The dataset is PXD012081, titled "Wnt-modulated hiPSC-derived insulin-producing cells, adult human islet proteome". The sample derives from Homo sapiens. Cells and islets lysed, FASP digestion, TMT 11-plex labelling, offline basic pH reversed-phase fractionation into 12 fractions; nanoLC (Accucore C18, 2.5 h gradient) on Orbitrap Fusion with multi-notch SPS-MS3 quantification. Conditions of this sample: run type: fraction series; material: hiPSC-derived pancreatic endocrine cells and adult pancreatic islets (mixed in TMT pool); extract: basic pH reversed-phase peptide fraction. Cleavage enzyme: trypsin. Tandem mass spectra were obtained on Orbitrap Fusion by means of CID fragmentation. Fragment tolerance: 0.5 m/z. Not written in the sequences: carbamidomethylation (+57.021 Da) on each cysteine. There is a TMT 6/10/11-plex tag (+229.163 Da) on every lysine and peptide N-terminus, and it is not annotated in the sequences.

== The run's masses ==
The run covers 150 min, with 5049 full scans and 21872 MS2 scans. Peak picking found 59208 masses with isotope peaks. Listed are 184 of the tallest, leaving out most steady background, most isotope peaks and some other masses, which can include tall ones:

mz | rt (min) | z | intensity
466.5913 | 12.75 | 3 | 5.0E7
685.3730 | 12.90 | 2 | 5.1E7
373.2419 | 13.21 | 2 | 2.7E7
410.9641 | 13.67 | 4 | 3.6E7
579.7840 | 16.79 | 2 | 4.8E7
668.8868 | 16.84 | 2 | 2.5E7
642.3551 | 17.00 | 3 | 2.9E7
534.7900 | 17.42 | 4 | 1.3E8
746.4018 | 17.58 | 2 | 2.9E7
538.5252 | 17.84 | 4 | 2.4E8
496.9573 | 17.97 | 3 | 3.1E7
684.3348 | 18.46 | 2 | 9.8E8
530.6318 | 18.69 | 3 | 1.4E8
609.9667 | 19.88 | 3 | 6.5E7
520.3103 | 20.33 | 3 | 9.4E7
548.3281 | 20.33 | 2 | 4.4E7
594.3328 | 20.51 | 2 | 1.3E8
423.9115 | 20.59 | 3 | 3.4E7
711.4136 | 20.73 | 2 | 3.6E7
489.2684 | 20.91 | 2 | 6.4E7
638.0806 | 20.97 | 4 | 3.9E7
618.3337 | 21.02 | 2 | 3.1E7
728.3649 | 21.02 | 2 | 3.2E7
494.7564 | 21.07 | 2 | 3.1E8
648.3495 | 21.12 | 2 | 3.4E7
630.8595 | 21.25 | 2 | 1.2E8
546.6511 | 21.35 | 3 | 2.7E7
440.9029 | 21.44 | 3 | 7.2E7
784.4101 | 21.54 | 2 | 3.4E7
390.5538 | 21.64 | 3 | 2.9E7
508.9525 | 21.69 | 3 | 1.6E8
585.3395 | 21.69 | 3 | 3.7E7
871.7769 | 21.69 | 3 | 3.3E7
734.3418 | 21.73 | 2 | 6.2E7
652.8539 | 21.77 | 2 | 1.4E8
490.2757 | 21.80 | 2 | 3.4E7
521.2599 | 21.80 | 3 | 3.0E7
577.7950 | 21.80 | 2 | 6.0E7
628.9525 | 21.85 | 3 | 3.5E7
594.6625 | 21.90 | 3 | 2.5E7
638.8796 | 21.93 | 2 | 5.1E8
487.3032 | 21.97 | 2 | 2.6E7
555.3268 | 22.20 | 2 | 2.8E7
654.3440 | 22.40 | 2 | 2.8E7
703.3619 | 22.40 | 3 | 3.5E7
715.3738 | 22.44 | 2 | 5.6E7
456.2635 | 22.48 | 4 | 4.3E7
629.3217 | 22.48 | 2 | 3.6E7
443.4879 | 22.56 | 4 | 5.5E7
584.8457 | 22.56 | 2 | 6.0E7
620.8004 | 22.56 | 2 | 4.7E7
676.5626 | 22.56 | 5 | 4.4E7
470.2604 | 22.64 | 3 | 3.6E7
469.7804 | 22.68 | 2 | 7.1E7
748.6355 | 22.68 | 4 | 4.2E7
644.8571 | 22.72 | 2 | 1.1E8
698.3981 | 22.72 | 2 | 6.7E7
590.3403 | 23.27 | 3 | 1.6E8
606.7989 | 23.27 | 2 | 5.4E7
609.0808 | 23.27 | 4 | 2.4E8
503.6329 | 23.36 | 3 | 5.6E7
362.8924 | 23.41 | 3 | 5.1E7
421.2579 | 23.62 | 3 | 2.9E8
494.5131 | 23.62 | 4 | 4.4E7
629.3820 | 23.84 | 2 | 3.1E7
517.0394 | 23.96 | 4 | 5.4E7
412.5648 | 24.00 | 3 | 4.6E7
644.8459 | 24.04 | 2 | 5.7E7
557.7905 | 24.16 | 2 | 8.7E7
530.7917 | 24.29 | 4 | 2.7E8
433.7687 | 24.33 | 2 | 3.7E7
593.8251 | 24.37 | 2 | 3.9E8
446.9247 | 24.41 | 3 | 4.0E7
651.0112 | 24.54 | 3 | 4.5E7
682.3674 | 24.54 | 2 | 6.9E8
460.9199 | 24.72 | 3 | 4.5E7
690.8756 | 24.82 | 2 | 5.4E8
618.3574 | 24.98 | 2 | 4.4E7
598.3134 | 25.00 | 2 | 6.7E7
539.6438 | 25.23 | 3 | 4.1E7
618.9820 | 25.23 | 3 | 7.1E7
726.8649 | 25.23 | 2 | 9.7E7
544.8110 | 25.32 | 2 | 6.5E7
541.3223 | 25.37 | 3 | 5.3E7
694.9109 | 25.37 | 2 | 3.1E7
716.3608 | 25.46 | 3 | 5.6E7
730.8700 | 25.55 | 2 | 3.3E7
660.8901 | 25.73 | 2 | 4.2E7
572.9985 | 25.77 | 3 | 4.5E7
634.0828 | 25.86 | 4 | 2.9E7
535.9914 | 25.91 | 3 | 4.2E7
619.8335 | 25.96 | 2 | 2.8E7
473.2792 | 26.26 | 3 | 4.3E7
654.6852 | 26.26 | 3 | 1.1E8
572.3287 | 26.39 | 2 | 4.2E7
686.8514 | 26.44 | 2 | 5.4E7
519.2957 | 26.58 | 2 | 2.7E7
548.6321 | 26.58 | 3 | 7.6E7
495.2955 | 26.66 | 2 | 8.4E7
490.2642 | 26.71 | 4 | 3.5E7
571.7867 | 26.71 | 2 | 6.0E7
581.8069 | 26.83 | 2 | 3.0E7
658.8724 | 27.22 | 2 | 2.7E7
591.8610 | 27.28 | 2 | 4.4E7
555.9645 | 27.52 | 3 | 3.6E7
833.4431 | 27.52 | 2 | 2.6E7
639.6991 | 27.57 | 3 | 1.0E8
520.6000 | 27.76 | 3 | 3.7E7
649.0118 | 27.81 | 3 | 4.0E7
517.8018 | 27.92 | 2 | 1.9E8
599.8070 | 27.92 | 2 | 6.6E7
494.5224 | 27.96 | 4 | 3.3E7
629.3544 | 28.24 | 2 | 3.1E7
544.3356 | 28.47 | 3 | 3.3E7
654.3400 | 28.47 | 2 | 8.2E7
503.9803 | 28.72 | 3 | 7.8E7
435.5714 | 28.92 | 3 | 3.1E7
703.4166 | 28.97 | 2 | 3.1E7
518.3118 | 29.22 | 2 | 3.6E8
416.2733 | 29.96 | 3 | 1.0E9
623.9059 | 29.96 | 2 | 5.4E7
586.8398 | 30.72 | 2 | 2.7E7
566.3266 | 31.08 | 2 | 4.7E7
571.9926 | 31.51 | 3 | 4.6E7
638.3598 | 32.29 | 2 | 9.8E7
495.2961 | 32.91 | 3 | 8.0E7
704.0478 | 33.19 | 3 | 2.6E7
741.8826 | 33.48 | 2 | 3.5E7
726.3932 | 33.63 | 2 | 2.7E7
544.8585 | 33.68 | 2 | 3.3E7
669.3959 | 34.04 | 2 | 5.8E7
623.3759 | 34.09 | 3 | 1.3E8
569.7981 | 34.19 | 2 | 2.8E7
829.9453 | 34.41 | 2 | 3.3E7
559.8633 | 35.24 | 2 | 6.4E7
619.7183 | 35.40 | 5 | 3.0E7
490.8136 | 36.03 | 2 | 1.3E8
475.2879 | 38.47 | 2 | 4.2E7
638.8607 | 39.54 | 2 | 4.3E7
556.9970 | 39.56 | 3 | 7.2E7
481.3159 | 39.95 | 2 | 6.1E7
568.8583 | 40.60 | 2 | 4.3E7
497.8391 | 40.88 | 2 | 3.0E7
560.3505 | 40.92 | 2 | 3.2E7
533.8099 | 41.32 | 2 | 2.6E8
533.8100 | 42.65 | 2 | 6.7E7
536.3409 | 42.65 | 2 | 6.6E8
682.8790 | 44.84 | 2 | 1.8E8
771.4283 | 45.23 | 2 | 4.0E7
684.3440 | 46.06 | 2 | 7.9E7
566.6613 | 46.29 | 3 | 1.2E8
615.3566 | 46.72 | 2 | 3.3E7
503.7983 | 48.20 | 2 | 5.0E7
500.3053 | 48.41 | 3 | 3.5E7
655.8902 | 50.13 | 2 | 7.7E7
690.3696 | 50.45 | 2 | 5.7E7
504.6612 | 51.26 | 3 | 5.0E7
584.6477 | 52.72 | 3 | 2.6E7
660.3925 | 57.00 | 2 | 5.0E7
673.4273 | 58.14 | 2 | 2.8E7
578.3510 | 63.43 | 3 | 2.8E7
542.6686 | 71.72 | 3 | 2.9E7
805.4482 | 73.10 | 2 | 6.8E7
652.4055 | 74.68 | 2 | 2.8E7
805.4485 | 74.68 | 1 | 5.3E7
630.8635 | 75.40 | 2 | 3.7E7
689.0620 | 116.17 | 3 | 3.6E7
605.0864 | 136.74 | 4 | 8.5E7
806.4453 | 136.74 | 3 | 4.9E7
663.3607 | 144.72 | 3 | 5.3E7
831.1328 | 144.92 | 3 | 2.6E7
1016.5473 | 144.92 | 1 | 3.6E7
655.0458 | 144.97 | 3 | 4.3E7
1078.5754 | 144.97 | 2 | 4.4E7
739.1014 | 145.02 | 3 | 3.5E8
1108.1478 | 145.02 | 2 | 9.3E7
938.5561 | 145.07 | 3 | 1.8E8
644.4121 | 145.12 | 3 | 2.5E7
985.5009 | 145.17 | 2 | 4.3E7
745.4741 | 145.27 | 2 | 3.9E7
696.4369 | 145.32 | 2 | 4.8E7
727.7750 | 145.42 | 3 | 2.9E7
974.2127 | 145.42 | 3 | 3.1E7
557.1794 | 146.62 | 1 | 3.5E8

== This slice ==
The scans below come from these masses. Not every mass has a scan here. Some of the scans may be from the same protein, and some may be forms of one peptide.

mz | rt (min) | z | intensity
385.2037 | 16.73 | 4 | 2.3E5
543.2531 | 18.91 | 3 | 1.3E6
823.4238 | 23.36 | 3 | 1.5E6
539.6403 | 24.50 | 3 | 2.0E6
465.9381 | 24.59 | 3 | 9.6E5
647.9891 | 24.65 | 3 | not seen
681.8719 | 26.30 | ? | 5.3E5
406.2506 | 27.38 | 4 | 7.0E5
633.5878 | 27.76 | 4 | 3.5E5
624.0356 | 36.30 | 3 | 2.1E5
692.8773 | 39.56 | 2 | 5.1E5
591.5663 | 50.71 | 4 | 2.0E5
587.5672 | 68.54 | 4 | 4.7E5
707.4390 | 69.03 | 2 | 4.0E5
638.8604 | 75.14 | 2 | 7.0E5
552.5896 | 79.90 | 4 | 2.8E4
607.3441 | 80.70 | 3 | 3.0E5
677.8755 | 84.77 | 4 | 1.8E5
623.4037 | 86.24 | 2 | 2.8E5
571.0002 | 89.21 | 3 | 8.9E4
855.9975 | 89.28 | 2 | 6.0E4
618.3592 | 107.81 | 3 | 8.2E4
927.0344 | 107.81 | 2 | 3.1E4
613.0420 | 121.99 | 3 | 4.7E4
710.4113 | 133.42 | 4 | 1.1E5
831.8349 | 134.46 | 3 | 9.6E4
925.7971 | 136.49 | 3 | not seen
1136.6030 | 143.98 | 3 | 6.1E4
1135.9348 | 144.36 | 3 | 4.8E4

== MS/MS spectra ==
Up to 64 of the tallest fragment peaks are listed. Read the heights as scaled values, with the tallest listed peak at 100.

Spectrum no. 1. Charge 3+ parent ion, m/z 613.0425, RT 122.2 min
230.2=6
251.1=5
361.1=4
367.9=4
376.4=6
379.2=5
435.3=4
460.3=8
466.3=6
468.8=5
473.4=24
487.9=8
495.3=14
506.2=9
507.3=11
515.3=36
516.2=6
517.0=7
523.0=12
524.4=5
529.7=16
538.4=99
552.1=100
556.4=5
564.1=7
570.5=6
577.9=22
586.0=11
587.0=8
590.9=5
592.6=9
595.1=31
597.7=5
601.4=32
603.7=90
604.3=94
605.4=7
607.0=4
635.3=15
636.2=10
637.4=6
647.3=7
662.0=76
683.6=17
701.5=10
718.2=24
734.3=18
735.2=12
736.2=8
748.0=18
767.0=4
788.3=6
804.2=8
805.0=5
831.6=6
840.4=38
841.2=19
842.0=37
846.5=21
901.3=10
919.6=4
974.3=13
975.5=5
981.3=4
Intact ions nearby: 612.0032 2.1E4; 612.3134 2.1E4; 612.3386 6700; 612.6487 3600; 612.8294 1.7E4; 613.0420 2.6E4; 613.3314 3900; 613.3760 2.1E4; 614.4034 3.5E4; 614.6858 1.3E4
Peak identities: [(376.4, "y1"), (473.4, "y2"), (683.6, "y4"), (468.8, "y6²⁺"), (662.0, "y9²⁺"), (748.0, "y11²⁺"), (515.3, "b3"), (788.3, "b5"), (901.3, "b6"), (577.9, "b8²⁺"), (516.2, "b3 13C")]
Ranking: {"LGDSWLPRPIPK": "fairly high, 90%"}

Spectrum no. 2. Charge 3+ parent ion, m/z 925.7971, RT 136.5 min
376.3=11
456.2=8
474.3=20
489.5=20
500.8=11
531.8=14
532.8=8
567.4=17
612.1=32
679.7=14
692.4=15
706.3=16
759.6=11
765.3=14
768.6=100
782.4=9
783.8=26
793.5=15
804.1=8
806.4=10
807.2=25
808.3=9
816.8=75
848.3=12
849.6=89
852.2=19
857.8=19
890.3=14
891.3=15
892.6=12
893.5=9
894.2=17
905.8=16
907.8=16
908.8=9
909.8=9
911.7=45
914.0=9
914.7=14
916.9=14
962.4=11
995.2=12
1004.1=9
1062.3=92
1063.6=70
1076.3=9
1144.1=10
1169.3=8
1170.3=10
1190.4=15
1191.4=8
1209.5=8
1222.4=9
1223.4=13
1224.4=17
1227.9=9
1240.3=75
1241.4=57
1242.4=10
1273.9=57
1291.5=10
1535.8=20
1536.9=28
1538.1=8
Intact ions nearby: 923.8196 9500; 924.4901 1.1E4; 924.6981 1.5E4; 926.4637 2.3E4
Peak identities: [(765.3, "y6"), (852.2, "y7"), (1062.3, "y9"), (531.8, "y9²⁺"), (1190.4, "y10"), (1291.5, "y11"), (768.6, "y13²⁺"), (804.1, "y14²⁺"), (706.3, "b4"), (807.2, "b5"), (995.2, "b7"), (1169.3, "b9"), (1240.3, "b10"), (793.5, "b13²⁺"), (905.8, "b15²⁺"), (962.4, "b16²⁺"), (1227.9, "b21²⁺"), (890.3, "b6-H2O"), (1222.4, "b10-H2O"), (848.3, "b14-H2O²⁺"), (808.3, "b5 13C"), (1191.4, "y10 13C"), (1241.4, "b10 13C")]
Ranking: {"M[Oxidation]SEITTSSSAPFTQPLSSNEIFR": "high, 99%"}

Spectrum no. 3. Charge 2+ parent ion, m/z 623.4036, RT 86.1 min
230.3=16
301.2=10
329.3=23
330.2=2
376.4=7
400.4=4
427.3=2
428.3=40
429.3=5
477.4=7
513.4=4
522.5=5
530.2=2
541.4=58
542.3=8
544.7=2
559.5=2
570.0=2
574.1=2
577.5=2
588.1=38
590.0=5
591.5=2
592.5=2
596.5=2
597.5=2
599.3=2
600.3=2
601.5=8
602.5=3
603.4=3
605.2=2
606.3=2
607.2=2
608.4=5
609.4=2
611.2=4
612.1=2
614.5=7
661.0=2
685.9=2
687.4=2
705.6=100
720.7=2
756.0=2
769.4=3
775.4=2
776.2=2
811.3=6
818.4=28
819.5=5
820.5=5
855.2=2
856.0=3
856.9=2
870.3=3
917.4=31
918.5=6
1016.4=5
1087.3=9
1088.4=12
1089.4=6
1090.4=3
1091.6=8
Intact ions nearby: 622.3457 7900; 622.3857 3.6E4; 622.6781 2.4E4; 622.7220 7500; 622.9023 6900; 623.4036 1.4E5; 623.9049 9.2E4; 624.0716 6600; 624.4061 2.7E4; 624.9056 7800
Peak identities: [(376.4, "y1"), (477.4, "y2"), (608.4, "y3"), (705.6, "y4"), (818.4, "y5"), (917.4, "y6"), (329.3, "b1"), (428.3, "b2"), (541.4, "b3"), (769.4, "b5"), (301.2, "a1"), (400.4, "a2"), (513.4, "a3"), (614.5, "prec-H2O²⁺"), (429.3, "b2 13C"), (542.3, "b3 13C"), (609.4, "y3 13C"), (819.5, "y5 13C"), (918.5, "y6 13C")]
Ranking: {"VVLPMTK": "high, 99%"}

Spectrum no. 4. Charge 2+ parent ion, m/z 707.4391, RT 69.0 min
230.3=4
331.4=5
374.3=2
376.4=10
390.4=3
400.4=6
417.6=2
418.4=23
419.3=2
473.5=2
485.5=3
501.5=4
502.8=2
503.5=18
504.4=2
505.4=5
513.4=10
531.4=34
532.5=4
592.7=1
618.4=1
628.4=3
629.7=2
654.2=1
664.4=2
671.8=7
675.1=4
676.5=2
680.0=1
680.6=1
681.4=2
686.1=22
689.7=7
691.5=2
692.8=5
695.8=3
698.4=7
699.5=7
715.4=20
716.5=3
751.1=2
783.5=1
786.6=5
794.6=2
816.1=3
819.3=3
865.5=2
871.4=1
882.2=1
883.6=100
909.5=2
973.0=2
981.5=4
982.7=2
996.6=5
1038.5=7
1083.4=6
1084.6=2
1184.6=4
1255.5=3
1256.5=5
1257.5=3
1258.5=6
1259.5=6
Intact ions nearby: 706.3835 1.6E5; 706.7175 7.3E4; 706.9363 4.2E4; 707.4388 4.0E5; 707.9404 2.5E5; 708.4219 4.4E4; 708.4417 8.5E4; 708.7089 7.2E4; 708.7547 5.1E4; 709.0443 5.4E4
Peak identities: [(376.4, "y1"), (505.4, "y2"), (618.4, "y3"), (715.4, "y4"), (786.6, "y5"), (883.6, "y6"), (996.6, "y7"), (331.4, "b1"), (418.4, "b2"), (531.4, "b3"), (628.4, "b4"), (699.5, "b5"), (909.5, "b7"), (1038.5, "b8"), (400.4, "b2-H2O"), (513.4, "b3-H2O"), (681.4, "b5-H2O"), (390.4, "a2"), (503.5, "a3"), (419.3, "b2 13C"), (532.5, "b3 13C"), (716.5, "y4 13C")]
Ranking: {"TSIPAPLEK": "high, 99%"}

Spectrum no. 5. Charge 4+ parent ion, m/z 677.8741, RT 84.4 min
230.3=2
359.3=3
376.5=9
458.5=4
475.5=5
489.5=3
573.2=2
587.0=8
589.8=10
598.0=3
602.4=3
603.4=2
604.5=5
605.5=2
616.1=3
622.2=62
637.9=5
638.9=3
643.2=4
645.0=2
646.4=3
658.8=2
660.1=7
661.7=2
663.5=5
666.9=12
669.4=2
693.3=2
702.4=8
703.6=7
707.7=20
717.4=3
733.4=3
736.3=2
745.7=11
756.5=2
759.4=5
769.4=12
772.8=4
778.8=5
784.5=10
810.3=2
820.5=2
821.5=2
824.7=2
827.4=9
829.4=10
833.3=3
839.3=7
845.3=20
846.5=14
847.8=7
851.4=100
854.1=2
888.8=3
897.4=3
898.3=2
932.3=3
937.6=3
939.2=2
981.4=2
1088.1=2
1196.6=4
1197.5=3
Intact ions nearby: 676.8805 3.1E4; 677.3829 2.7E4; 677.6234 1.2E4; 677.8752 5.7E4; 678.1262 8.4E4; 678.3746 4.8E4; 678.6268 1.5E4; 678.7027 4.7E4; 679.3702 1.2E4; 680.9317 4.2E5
Peak identities: [(376.5, "y1"), (475.5, "y2"), (604.5, "y3"), (733.4, "y4"), (769.4, "y9²⁺"), (707.7, "y14³⁺"), (784.5, "y16³⁺"), (646.4, "b4"), (759.4, "b5"), (587.0, "b8²⁺"), (932.3, "b12²⁺"), (745.7, "b15³⁺"), (829.4, "y5-NH3"), (605.5, "y3 13C")]
Ranking: {"ETEGLRQEMSKDLEEVK": "high, 99%"}

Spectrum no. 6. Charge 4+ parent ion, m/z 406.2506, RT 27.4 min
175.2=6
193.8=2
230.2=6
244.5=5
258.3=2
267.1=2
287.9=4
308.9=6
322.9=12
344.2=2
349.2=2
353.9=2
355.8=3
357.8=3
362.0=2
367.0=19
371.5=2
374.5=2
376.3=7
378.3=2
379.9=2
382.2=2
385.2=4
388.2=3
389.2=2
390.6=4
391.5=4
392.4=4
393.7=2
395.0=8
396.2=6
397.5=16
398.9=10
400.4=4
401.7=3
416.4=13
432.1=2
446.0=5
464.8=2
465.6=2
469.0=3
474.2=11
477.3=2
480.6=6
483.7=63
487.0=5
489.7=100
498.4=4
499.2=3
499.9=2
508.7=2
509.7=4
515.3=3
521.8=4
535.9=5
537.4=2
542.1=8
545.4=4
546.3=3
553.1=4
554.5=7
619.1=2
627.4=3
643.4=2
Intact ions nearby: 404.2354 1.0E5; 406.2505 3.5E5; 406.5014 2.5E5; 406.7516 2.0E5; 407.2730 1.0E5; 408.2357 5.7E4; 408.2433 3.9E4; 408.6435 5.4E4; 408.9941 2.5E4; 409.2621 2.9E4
Peak identities: [(175.2, "y1"), (367.0, "y4²⁺"), (416.4, "y5²⁺"), (322.9, "b3²⁺"), (483.7, "b8³⁺"), (489.7, "y6²⁺ or b6²⁺")]
Ranking: {"REEFVSIKR": "high, 99%"}

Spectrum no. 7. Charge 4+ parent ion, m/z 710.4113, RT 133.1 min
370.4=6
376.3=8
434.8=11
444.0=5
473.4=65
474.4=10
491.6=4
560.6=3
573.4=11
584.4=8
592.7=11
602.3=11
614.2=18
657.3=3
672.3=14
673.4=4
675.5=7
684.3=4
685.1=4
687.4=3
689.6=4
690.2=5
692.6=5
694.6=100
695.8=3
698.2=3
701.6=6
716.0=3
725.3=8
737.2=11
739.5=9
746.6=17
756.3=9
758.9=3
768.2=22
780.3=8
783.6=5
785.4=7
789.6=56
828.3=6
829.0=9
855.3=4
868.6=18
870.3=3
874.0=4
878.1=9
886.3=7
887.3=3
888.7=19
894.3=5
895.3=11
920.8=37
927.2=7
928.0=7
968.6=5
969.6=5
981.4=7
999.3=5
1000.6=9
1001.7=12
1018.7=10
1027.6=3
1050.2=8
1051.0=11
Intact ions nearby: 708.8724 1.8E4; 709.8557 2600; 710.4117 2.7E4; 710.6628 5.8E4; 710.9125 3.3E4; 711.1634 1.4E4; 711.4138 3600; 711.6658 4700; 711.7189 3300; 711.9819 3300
Peak identities: [(376.3, "y1"), (473.4, "y2"), (602.3, "y3"), (739.5, "y4"), (920.8, "y12²⁺"), (614.2, "y12³⁺"), (1027.6, "y14²⁺"), (756.3, "y16³⁺"), (573.4, "b3"), (672.3, "b4"), (878.1, "b12²⁺"), (1051.0, "b15²⁺"), (746.6, "b16³⁺"), (789.6, "b17³⁺"), (584.4, "y3-H2O"), (1018.7, "y14-H2O²⁺"), (592.7, "b9²⁺ or y8²⁺"), (829.0, "y10²⁺ or b11²⁺"), (474.4, "y2 13C"), (673.4, "b4 13C")]
Ranking: {"DLDVITIPSKDVVM[Oxidation]VHEPK": "high, 99%"}

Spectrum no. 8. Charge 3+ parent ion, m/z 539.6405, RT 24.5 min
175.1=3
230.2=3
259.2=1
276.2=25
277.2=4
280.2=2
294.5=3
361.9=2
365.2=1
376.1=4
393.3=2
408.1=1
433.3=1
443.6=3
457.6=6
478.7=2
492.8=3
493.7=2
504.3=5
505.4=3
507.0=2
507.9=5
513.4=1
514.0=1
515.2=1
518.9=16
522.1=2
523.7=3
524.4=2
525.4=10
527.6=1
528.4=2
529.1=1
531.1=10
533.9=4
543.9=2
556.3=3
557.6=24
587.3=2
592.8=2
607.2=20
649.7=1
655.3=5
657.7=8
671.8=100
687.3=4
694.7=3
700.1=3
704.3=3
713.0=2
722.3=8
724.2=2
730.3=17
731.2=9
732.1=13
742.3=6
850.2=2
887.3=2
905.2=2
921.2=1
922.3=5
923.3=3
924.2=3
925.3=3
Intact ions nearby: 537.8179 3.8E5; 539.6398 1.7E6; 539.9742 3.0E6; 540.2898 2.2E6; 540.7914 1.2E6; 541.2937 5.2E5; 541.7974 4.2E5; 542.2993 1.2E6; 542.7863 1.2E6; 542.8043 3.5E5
Peak identities: [(175.1, "y1"), (276.2, "y2"), (504.3, "y4"), (704.3, "y6"), (492.8, "b4²⁺"), (557.6, "b5²⁺"), (607.2, "b6²⁺"), (671.8, "b7²⁺"), (722.3, "b8²⁺")]
Ranking: {"KYYAEVETR": "high, 99%"}

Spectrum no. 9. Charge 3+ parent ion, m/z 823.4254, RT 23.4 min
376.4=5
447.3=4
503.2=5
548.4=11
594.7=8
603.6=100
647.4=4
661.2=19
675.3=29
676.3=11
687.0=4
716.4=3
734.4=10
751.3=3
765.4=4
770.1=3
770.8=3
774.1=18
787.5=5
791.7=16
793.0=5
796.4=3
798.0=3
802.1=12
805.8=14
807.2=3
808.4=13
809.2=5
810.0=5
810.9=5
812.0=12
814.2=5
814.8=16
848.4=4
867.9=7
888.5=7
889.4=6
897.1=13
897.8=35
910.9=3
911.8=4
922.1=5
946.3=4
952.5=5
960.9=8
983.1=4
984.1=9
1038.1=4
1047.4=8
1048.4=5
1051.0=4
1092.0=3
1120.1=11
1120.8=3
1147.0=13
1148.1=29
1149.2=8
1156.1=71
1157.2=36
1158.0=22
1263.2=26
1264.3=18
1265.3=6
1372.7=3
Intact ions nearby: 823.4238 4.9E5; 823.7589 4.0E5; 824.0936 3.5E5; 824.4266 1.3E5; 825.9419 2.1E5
Peak identities: [(376.4, "y1"), (447.3, "y2"), (548.4, "y3"), (647.4, "y4"), (734.4, "y5"), (848.4, "y6"), (603.6, "y7²⁺"), (661.2, "y8²⁺"), (774.1, "y10²⁺"), (897.8, "y12²⁺"), (503.2, "b3"), (675.3, "b5"), (1263.2, "b10"), (810.9, "b11²⁺"), (867.9, "b12²⁺"), (960.9, "b14²⁺"), (808.4, "y11-H2O²⁺"), (802.1, "b11-H2O²⁺"), (676.3, "b5 13C"), (1264.3, "b10 13C")]
Ranking: {"GSEGDCSPEDKNSVTAK": "high, 99%"}

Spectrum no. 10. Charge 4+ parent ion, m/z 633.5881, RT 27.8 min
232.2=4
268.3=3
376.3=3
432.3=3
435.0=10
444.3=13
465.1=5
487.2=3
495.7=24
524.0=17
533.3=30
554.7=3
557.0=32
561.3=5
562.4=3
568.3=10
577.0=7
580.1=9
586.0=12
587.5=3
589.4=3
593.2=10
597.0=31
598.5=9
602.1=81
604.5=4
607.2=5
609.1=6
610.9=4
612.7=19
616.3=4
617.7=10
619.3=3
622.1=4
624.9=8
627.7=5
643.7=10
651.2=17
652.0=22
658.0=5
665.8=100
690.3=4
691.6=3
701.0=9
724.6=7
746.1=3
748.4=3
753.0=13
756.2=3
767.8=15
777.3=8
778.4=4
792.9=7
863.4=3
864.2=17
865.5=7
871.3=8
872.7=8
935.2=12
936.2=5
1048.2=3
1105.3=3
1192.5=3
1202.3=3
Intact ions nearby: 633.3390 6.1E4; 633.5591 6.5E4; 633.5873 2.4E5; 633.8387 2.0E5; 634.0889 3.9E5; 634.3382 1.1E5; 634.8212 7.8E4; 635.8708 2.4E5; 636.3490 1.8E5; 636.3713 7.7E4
Peak identities: [(232.2, "y2"), (432.3, "y4"), (561.3, "y5"), (690.3, "y6"), (777.3, "y7"), (864.2, "y8"), (935.2, "y9"), (1105.3, "y11"), (602.1, "y12²⁺"), (865.5, "y17²⁺"), (587.5, "b1"), (568.3, "b7²⁺"), (1192.5, "b8"), (597.0, "b8²⁺"), (665.8, "b9²⁺"), (533.3, "b12³⁺"), (557.0, "b13³⁺"), (701.0, "b17³⁺"), (767.8, "b19³⁺"), (616.3, "a2"), (593.2, "y12-NH3²⁺ or y12-H2O²⁺"), (778.4, "y7 13C"), (936.2, "y9 13C")]
Ranking: {"KGTGLGYGHPGLASSEEAEGR": "high, 99%"}

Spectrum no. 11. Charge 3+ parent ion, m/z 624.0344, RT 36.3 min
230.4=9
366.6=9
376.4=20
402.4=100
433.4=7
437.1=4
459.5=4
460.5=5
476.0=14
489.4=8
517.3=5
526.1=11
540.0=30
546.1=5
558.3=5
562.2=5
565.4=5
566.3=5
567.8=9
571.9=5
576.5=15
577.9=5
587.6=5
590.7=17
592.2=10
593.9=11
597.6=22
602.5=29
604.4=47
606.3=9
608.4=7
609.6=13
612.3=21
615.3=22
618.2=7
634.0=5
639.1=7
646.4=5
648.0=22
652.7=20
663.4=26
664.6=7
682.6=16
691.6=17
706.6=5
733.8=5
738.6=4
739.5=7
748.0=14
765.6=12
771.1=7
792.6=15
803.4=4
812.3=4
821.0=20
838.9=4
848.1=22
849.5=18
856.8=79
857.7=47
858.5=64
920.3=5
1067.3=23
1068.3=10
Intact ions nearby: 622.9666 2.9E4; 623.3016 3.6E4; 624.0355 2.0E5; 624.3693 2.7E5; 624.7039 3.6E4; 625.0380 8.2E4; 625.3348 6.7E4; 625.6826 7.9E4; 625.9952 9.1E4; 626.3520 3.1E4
Peak identities: [(376.4, "y1"), (489.4, "y2"), (576.5, "y3"), (663.4, "y4"), (792.6, "y5"), (592.2, "y8²⁺"), (402.4, "b3²⁺"), (476.0, "b4²⁺"), (540.0, "b5²⁺"), (604.4, "b6²⁺"), (648.0, "b7²⁺"), (691.6, "b8²⁺"), (748.0, "b9²⁺"), (682.6, "b8-H2O²⁺"), (664.6, "y4 13C")]
Ranking: {"TKDFQESSIK": "high, 99%"}

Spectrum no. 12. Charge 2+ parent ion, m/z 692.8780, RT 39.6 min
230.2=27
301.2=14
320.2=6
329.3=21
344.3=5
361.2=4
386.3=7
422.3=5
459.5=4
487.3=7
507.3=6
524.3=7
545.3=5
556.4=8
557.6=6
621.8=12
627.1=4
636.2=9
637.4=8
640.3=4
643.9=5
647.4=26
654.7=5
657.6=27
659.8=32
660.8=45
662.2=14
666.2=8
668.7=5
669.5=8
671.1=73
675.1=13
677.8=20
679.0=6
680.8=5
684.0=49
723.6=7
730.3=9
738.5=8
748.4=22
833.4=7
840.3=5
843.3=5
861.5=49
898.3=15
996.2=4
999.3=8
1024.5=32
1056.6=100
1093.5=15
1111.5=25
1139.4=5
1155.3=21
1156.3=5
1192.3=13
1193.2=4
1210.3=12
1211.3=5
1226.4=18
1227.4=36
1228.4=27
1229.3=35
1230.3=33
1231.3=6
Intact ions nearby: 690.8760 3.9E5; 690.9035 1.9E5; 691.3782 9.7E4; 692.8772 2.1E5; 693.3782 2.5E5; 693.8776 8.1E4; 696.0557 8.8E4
Peak identities: [(361.2, "y3"), (524.3, "y4"), (738.5, "y6"), (898.3, "y7"), (999.3, "y8"), (1056.6, "y9"), (329.3, "b1"), (386.3, "b2"), (487.3, "b3"), (647.4, "b4"), (748.4, "b5"), (861.5, "b6"), (1024.5, "b7"), (1111.5, "b8"), (344.3, "y3-NH3"), (507.3, "y4-NH3"), (730.3, "b5-H2O"), (843.3, "b6-H2O"), (1093.5, "b8-H2O"), (301.2, "a1"), (833.4, "a6"), (684.0, "prec-H2O²⁺")]
Ranking: {"VGTCTLYSVR": "high, 99%"}

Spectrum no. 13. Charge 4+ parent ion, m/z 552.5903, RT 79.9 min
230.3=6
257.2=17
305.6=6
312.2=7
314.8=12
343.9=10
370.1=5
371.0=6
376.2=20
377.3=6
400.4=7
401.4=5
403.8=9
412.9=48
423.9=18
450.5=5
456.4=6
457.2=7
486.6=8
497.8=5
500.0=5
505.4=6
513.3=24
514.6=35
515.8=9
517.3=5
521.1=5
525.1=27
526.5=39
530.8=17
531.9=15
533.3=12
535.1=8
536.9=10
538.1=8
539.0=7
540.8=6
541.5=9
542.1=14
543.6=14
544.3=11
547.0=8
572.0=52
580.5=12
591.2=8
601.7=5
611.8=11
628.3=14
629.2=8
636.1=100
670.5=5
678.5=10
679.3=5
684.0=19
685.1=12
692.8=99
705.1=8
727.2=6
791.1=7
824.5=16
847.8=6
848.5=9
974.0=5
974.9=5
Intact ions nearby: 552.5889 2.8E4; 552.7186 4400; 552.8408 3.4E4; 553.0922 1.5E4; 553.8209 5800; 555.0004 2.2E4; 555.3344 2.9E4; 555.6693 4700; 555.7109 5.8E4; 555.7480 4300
Peak identities: [(376.2, "y1"), (513.3, "y2"), (257.2, "y2²⁺"), (628.3, "y3"), (314.8, "y3²⁺"), (824.5, "y5"), (412.9, "y5²⁺"), (533.3, "y7²⁺"), (591.2, "y8²⁺"), (705.1, "y10²⁺"), (343.9, "b2²⁺"), (400.4, "b3²⁺"), (514.6, "b5²⁺"), (572.0, "b6²⁺"), (636.1, "b7²⁺"), (692.8, "b8²⁺"), (377.3, "y1 13C")]
Ranking: {"KVIIDDQLPVDHK": "high, 99%"}

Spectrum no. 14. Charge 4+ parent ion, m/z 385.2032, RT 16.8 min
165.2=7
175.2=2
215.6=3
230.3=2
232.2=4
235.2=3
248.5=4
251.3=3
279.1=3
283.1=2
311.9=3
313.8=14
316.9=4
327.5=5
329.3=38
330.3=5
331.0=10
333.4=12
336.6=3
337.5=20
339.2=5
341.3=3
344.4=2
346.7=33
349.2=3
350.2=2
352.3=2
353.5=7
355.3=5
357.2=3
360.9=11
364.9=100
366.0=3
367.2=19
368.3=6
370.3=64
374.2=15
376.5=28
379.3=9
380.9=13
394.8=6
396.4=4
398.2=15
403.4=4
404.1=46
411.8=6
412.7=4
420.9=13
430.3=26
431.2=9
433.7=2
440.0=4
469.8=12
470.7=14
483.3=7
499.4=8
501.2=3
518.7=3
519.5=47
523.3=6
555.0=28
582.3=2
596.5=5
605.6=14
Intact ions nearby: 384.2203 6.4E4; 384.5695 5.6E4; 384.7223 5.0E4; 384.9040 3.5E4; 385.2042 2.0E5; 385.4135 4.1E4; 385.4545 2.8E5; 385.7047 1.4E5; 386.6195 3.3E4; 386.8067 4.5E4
Peak identities: [(175.2, "y1"), (232.2, "y2"), (329.3, "y3"), (430.3, "y4"), (501.2, "y5"), (367.2, "b1"), (523.3, "b3"), (331.0, "b4²⁺"), (469.8, "b6²⁺"), (313.8, "b6³⁺"), (519.5, "b7²⁺"), (346.7, "b7³⁺"), (555.0, "b8²⁺"), (370.3, "b8³⁺"), (605.6, "b9²⁺"), (404.1, "b9³⁺ or b5²⁺"), (380.9, "prec-H2O⁴⁺"), (368.3, "b1 13C"), (431.2, "y4 13C")]
Ranking: {"HGVHM[Oxidation]MVATPGR": "medium, 75%", "HGVHMM[Oxidation]VATPGR": "very low, 20%"}

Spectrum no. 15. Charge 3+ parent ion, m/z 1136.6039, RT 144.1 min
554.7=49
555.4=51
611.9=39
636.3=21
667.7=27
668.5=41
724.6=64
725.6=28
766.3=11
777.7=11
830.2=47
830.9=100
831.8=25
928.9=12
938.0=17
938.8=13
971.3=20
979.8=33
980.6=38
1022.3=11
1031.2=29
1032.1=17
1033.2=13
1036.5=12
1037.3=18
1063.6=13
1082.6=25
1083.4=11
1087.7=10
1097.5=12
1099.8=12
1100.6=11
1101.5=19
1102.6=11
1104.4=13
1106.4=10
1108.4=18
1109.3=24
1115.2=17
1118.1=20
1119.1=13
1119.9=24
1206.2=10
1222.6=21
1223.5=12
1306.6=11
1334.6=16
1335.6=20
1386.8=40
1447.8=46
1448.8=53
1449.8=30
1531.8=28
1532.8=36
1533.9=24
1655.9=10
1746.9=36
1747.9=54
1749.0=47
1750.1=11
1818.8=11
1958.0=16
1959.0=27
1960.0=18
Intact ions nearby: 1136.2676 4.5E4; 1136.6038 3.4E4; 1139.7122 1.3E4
Peak identities: [(1306.6, "y13"), (1531.8, "y16"), (766.3, "y16²⁺"), (1746.9, "y19"), (1959.0, "y21"), (979.8, "y21²⁺"), (1036.5, "y22²⁺"), (636.3, "b4"), (554.7, "b6²⁺"), (1447.8, "b9"), (724.6, "b9²⁺"), (830.9, "b11²⁺"), (938.0, "b14²⁺"), (1022.3, "b16²⁺"), (1101.5, "y11-NH3 or b18²⁺"), (1960.0, "y21 13C")]
Ranking: {"SFGDKDLILPN[Deamidated]GGTPAGTSSPASSSSLLNR as its M+2 isotope": "medium, 80%", "anything else": "very low, 20%"}

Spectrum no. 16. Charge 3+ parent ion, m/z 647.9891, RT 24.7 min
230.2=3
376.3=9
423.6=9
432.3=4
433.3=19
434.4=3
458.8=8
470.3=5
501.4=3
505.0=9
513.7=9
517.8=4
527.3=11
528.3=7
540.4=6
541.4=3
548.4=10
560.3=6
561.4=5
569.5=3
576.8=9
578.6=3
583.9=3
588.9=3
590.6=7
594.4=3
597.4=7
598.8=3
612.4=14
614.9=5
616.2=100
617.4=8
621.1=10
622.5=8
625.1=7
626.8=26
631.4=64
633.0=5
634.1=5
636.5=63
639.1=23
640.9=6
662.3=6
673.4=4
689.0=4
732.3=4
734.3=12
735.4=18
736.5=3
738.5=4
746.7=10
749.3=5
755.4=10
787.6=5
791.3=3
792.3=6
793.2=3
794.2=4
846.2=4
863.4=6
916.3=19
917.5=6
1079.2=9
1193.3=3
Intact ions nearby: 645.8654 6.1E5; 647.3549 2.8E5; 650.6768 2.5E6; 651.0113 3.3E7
Peak identities: [(376.3, "y1"), (433.3, "y2"), (548.4, "y3"), (662.3, "y4"), (749.3, "y5"), (863.4, "y6"), (432.3, "y6²⁺"), (513.7, "y7²⁺"), (578.6, "y8²⁺"), (673.4, "b4"), (787.6, "b5"), (916.3, "b6"), (458.8, "b6²⁺"), (540.4, "b7²⁺"), (597.4, "b8²⁺"), (640.9, "b9²⁺"), (755.4, "b11²⁺"), (505.0, "y7-H2O²⁺"), (746.7, "b11-H2O²⁺"), (734.3, "y11-NH3²⁺ or y11-H2O²⁺"), (434.4, "y2 13C")]
Ranking: {"LDNTNEYNSNDGK": "high, 99%"}

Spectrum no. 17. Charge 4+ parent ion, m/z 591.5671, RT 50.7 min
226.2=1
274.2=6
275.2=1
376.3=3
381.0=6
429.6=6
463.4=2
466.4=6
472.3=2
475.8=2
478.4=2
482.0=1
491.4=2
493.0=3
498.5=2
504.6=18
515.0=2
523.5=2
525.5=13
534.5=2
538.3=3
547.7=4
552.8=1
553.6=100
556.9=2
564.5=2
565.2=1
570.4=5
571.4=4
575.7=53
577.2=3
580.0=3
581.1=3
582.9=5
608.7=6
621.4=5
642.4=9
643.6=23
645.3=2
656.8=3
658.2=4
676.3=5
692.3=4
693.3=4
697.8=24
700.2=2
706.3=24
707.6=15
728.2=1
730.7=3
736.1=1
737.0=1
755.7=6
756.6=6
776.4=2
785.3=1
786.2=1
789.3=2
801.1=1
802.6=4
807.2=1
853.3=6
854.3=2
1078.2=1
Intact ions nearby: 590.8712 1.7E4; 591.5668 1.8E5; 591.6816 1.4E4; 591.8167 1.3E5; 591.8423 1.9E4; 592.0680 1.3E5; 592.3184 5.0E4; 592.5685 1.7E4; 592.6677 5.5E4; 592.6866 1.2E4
Peak identities: [(274.2, "y2"), (525.5, "y7²⁺"), (643.6, "y9²⁺"), (707.6, "y10²⁺"), (504.6, "y11³⁺"), (553.6, "y12³⁺"), (706.3, "b4"), (853.3, "b5"), (802.6, "b12²⁺"), (854.3, "b5 13C")]
Ranking: {"TM[Oxidation]LDFPQHVSSDKEVR": "high, 99%"}

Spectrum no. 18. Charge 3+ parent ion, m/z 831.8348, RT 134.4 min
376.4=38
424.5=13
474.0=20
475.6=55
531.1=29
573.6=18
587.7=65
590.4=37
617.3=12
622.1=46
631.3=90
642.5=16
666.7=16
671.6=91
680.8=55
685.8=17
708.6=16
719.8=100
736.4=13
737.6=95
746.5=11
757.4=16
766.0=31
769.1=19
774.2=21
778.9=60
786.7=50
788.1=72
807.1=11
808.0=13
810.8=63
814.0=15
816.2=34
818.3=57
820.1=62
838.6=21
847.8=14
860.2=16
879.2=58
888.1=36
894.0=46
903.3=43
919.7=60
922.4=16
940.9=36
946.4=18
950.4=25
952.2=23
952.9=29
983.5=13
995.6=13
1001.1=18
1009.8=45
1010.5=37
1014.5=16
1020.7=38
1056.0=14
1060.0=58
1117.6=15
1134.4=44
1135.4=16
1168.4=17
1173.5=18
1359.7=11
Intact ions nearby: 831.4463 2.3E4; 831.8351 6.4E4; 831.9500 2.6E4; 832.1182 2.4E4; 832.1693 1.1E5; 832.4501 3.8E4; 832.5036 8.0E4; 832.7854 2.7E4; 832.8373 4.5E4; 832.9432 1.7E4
Peak identities: [(376.4, "y1"), (475.6, "y2"), (590.4, "y3"), (719.8, "y4"), (919.7, "y6"), (1020.7, "y7"), (847.8, "b3"), (424.5, "b3²⁺"), (474.0, "b4²⁺"), (531.1, "b6²⁺"), (631.3, "b8²⁺"), (680.8, "b9²⁺"), (737.6, "b10²⁺"), (788.1, "b11²⁺"), (838.6, "b12²⁺"), (888.1, "b13²⁺"), (952.9, "b14²⁺"), (1010.5, "b15²⁺"), (1060.0, "b16²⁺"), (708.6, "y11-H2O²⁺"), (587.7, "b1 or b7²⁺")]
Ranking: {"KIFVGGLSVNTTVEDVK": "high, 99%"}

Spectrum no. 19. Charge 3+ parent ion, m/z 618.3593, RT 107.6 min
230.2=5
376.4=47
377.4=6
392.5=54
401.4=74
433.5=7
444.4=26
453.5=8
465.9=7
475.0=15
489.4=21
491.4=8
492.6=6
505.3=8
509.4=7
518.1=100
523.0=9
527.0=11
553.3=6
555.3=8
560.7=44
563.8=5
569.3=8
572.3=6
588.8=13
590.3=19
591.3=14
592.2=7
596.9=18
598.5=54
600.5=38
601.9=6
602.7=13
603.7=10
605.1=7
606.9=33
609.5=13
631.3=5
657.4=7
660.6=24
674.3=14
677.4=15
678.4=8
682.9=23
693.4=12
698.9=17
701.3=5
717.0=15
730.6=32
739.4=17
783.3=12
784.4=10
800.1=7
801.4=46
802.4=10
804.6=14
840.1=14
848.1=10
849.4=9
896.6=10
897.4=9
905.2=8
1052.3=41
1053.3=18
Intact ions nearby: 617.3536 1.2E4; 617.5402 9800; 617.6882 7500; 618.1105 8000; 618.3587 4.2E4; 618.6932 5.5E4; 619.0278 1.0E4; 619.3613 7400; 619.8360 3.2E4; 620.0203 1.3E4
Peak identities: [(376.4, "y1"), (489.4, "y2"), (590.3, "y3"), (801.4, "y5"), (401.4, "y5²⁺"), (475.0, "y6²⁺"), (598.5, "y8²⁺"), (657.4, "b4"), (804.6, "b5"), (453.5, "b6²⁺"), (527.0, "b7²⁺"), (682.9, "b10²⁺"), (739.4, "b11²⁺"), (572.3, "y3-H2O"), (465.9, "y6-H2O²⁺"), (444.4, "b6-H2O²⁺"), (518.1, "b7-H2O²⁺"), (730.6, "b11-H2O²⁺"), (377.4, "y1 13C"), (802.4, "y5 13C")]
Ranking: {"TVINFTM[Oxidation]PNTIK": "high, 99%"}

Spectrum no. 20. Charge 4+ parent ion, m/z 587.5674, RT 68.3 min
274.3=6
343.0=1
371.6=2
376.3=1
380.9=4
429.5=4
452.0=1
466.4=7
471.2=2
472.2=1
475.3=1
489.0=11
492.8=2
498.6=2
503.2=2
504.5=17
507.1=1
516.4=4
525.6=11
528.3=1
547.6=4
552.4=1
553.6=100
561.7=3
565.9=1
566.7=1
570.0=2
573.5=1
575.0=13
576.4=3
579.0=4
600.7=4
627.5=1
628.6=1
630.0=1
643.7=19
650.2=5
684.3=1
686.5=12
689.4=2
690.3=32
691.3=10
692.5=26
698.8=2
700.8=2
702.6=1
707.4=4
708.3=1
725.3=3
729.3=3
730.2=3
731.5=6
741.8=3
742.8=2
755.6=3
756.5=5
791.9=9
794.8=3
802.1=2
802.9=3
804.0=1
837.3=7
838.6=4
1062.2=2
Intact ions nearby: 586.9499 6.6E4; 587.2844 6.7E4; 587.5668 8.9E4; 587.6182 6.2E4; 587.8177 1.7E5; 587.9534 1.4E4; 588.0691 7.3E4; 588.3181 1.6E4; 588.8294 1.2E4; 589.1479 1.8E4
Relative to scan 17, the neutral mass is about 16.00 Da lighter. Shared peaks include that scan's y2, y7²⁺, y9²⁺, y10²⁺, y11³⁺ and y12³⁺. Shifted by that mass: scan 17's b4 to 690.3, b5 to 837.3.
Peak identities: [(274.3, "y2"), (380.9, "y4²⁺"), (525.6, "y7²⁺"), (643.7, "y9²⁺"), (707.4, "y10²⁺"), (504.5, "y11³⁺"), (553.6, "y12³⁺"), (690.3, "b4"), (837.3, "b5"), (575.0, "y8²⁺ or b3"), (691.3, "b4 13C")]
Ranking: {"TMLDFPQHVSSDKEVR": "high, 99%"}

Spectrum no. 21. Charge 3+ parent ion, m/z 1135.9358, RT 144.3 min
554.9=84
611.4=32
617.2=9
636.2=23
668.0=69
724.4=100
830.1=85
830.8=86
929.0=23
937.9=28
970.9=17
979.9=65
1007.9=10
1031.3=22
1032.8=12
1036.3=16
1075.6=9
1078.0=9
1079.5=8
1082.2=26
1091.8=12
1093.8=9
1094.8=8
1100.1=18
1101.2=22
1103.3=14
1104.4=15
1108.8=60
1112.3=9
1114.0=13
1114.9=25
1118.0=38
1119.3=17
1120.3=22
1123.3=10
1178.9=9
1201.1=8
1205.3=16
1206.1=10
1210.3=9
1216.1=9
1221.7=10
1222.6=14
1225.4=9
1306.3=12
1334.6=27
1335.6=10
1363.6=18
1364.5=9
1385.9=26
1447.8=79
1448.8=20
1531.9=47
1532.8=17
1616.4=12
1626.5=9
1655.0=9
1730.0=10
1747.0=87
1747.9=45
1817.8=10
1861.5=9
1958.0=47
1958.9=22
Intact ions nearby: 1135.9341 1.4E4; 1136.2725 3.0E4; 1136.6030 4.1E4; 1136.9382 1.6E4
Peak identities: [(1363.6, "y14"), (1531.9, "y16"), (1747.0, "y19"), (979.9, "y21²⁺"), (1036.3, "y22²⁺"), (1385.9, "y26²⁺"), (636.2, "b4"), (1108.8, "b6"), (554.9, "b6²⁺"), (1221.7, "b7"), (611.4, "b7²⁺"), (1334.6, "b8"), (668.0, "b8²⁺"), (1447.8, "b9"), (724.4, "b9²⁺"), (830.8, "b11²⁺"), (937.9, "b14²⁺"), (1101.2, "b18²⁺"), (1616.4, "b29²⁺"), (1335.6, "b8 13C"), (1364.5, "y14 13C"), (1448.8, "b9 13C"), (1532.8, "y16 13C"), (1747.9, "y19 13C")]
Ranking: {"SFGDKDLILPN[Deamidated]GGTPAGTSSPASSSSLLNR": "fairly high, 85%", "anything else": "very low, 15%"}

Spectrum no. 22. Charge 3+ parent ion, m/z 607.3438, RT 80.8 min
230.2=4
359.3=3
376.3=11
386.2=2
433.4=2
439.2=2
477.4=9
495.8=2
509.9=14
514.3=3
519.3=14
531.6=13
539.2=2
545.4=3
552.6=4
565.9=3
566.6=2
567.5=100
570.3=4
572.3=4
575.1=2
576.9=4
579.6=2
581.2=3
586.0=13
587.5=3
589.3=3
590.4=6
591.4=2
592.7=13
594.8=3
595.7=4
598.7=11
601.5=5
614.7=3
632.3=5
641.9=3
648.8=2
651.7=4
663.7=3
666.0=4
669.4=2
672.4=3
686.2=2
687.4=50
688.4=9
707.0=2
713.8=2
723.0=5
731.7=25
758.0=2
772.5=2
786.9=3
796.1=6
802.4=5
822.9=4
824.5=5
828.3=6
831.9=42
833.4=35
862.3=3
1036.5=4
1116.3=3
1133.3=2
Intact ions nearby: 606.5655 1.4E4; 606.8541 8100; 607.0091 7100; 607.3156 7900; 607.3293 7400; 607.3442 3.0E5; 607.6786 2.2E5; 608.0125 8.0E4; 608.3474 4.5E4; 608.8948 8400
Peak identities: [(376.3, "y1"), (477.4, "y2"), (590.4, "y3"), (687.4, "y4"), (802.4, "y5"), (545.4, "y7²⁺"), (594.8, "y8²⁺"), (651.7, "y9²⁺"), (731.7, "y10²⁺"), (519.3, "b2"), (632.3, "b3"), (509.9, "b6²⁺"), (567.5, "b7²⁺"), (672.4, "b9²⁺"), (586.0, "y8-H2O²⁺"), (591.4, "y3 13C"), (688.4, "y4 13C")]
Ranking: {"ECLVMRDPLTK": "high, 99%"}

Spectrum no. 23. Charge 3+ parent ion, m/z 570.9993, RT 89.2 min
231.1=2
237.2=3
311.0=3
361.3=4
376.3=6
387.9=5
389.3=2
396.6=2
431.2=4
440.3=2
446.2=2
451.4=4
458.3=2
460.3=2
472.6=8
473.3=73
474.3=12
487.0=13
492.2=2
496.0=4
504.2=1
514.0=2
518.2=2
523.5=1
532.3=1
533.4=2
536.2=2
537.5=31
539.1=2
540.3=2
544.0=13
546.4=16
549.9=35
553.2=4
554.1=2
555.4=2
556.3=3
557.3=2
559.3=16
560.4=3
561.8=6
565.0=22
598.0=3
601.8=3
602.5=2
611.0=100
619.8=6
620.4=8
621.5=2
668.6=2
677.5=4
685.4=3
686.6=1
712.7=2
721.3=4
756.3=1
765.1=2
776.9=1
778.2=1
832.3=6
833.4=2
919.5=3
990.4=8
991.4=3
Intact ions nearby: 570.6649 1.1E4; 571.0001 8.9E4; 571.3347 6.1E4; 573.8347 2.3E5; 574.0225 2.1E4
Peak identities: [(376.3, "y1"), (473.3, "y2"), (237.2, "y2²⁺"), (620.4, "y3"), (721.3, "y4"), (361.3, "y4²⁺"), (396.6, "y5²⁺"), (677.5, "y10²⁺"), (685.4, "b4"), (832.3, "b5"), (919.5, "b6"), (990.4, "b7"), (496.0, "b7²⁺"), (546.4, "b8²⁺"), (619.8, "b9²⁺"), (487.0, "b7-H2O²⁺"), (537.5, "b8-H2O²⁺"), (611.0, "b9-H2O²⁺"), (565.0, "prec-H2O³⁺"), (474.3, "y2 13C"), (621.5, "y3 13C"), (686.6, "b4 13C"), (833.4, "b5 13C"), (991.4, "b7 13C")]
Ranking: {"QTLLFSATM[Oxidation]PK": "high, 99%"}

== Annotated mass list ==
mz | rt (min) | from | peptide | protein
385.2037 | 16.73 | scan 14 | HGVHM[Oxidation]MVATPGR (site uncertain) | DDX41
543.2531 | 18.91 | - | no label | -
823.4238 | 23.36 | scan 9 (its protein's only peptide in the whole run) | GSEGDCSPEDKNSVTAK | GPATCH8 (rests on one peptide)
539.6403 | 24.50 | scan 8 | KYYAEVETR | EXOC2
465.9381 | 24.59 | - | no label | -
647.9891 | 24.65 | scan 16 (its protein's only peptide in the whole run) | LDNTNEYNSNDGK | L1TD1 (rests on one peptide)
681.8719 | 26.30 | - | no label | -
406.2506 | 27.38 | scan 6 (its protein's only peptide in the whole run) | REEFVSIKR | PRC1 (rests on one peptide)
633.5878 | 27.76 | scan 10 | KGTGLGYGHPGLASSEEAEGR | RBM6
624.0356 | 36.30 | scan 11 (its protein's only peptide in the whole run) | TKDFQESSIK | UIMC1 (rests on one peptide)
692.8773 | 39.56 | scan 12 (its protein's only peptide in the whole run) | VGTCTLYSVR | PLD2 (rests on one peptide)
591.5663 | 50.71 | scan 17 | TM[Oxidation]LDFPQHVSSDKEVR | NLN
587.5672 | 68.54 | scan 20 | TMLDFPQHVSSDKEVR | NLN
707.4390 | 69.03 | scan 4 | TSIPAPLEK | RBM6
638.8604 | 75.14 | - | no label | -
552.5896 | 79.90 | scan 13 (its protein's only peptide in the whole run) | KVIIDDQLPVDHK | CAPN7 (rests on one peptide)
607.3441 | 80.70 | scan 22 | ECLVMRDPLTK | MSI1
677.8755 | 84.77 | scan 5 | ETEGLRQEMSKDLEEVK | APOA1
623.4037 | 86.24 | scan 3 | VVLPMTK | RANBP6
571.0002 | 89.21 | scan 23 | QTLLFSATM[Oxidation]PK | DDX41
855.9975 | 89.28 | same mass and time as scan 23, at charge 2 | QTLLFSATM[Oxidation]PK | DDX41
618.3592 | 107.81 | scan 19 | TVINFTM[Oxidation]PNTIK | DDX27
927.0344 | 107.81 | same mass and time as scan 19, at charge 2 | TVINFTM[Oxidation]PNTIK | DDX27
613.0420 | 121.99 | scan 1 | LGDSWLPRPIPK | -
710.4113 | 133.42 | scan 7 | DLDVITIPSKDVVM[Oxidation]VHEPK | KIF2A (or a close relative)
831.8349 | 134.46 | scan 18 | KIFVGGLSVNTTVEDVK | MSI1
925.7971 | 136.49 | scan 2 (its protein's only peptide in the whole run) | M[Oxidation]SEITTSSSAPFTQPLSSNEIFR | POLR3C (rests on one peptide)
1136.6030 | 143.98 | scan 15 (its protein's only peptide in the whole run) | SFGDKDLILPN[Deamidated]GGTPAGTSSPASSSSLLNR as its M+2 isotope (uncertain) | SNX30, if the peptide is right (rests on one peptide)
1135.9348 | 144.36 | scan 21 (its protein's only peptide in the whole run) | SFGDKDLILPN[Deamidated]GGTPAGTSSPASSSSLLNR | SNX30 (rests on one peptide)

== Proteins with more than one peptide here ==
- Scans 4 and 10: 2 peptides of RNA-binding protein 6 (RBM6, P78332). These scans cover residues 581-589 and 1066-1086 of its 1123 residues.
- Scans 14 and 23: 2 peptides of Probable ATP-dependent RNA helicase DDX41 (DDX41, Q9UJV9). These scans cover residues 312-323 and 370-380 of its 622 residues.
- Scans 18 and 22: 2 peptides of RNA-binding protein Musashi homolog 1 (MSI1, O43347). These scans cover residues 48-58 and 110-126 of its 362 residues.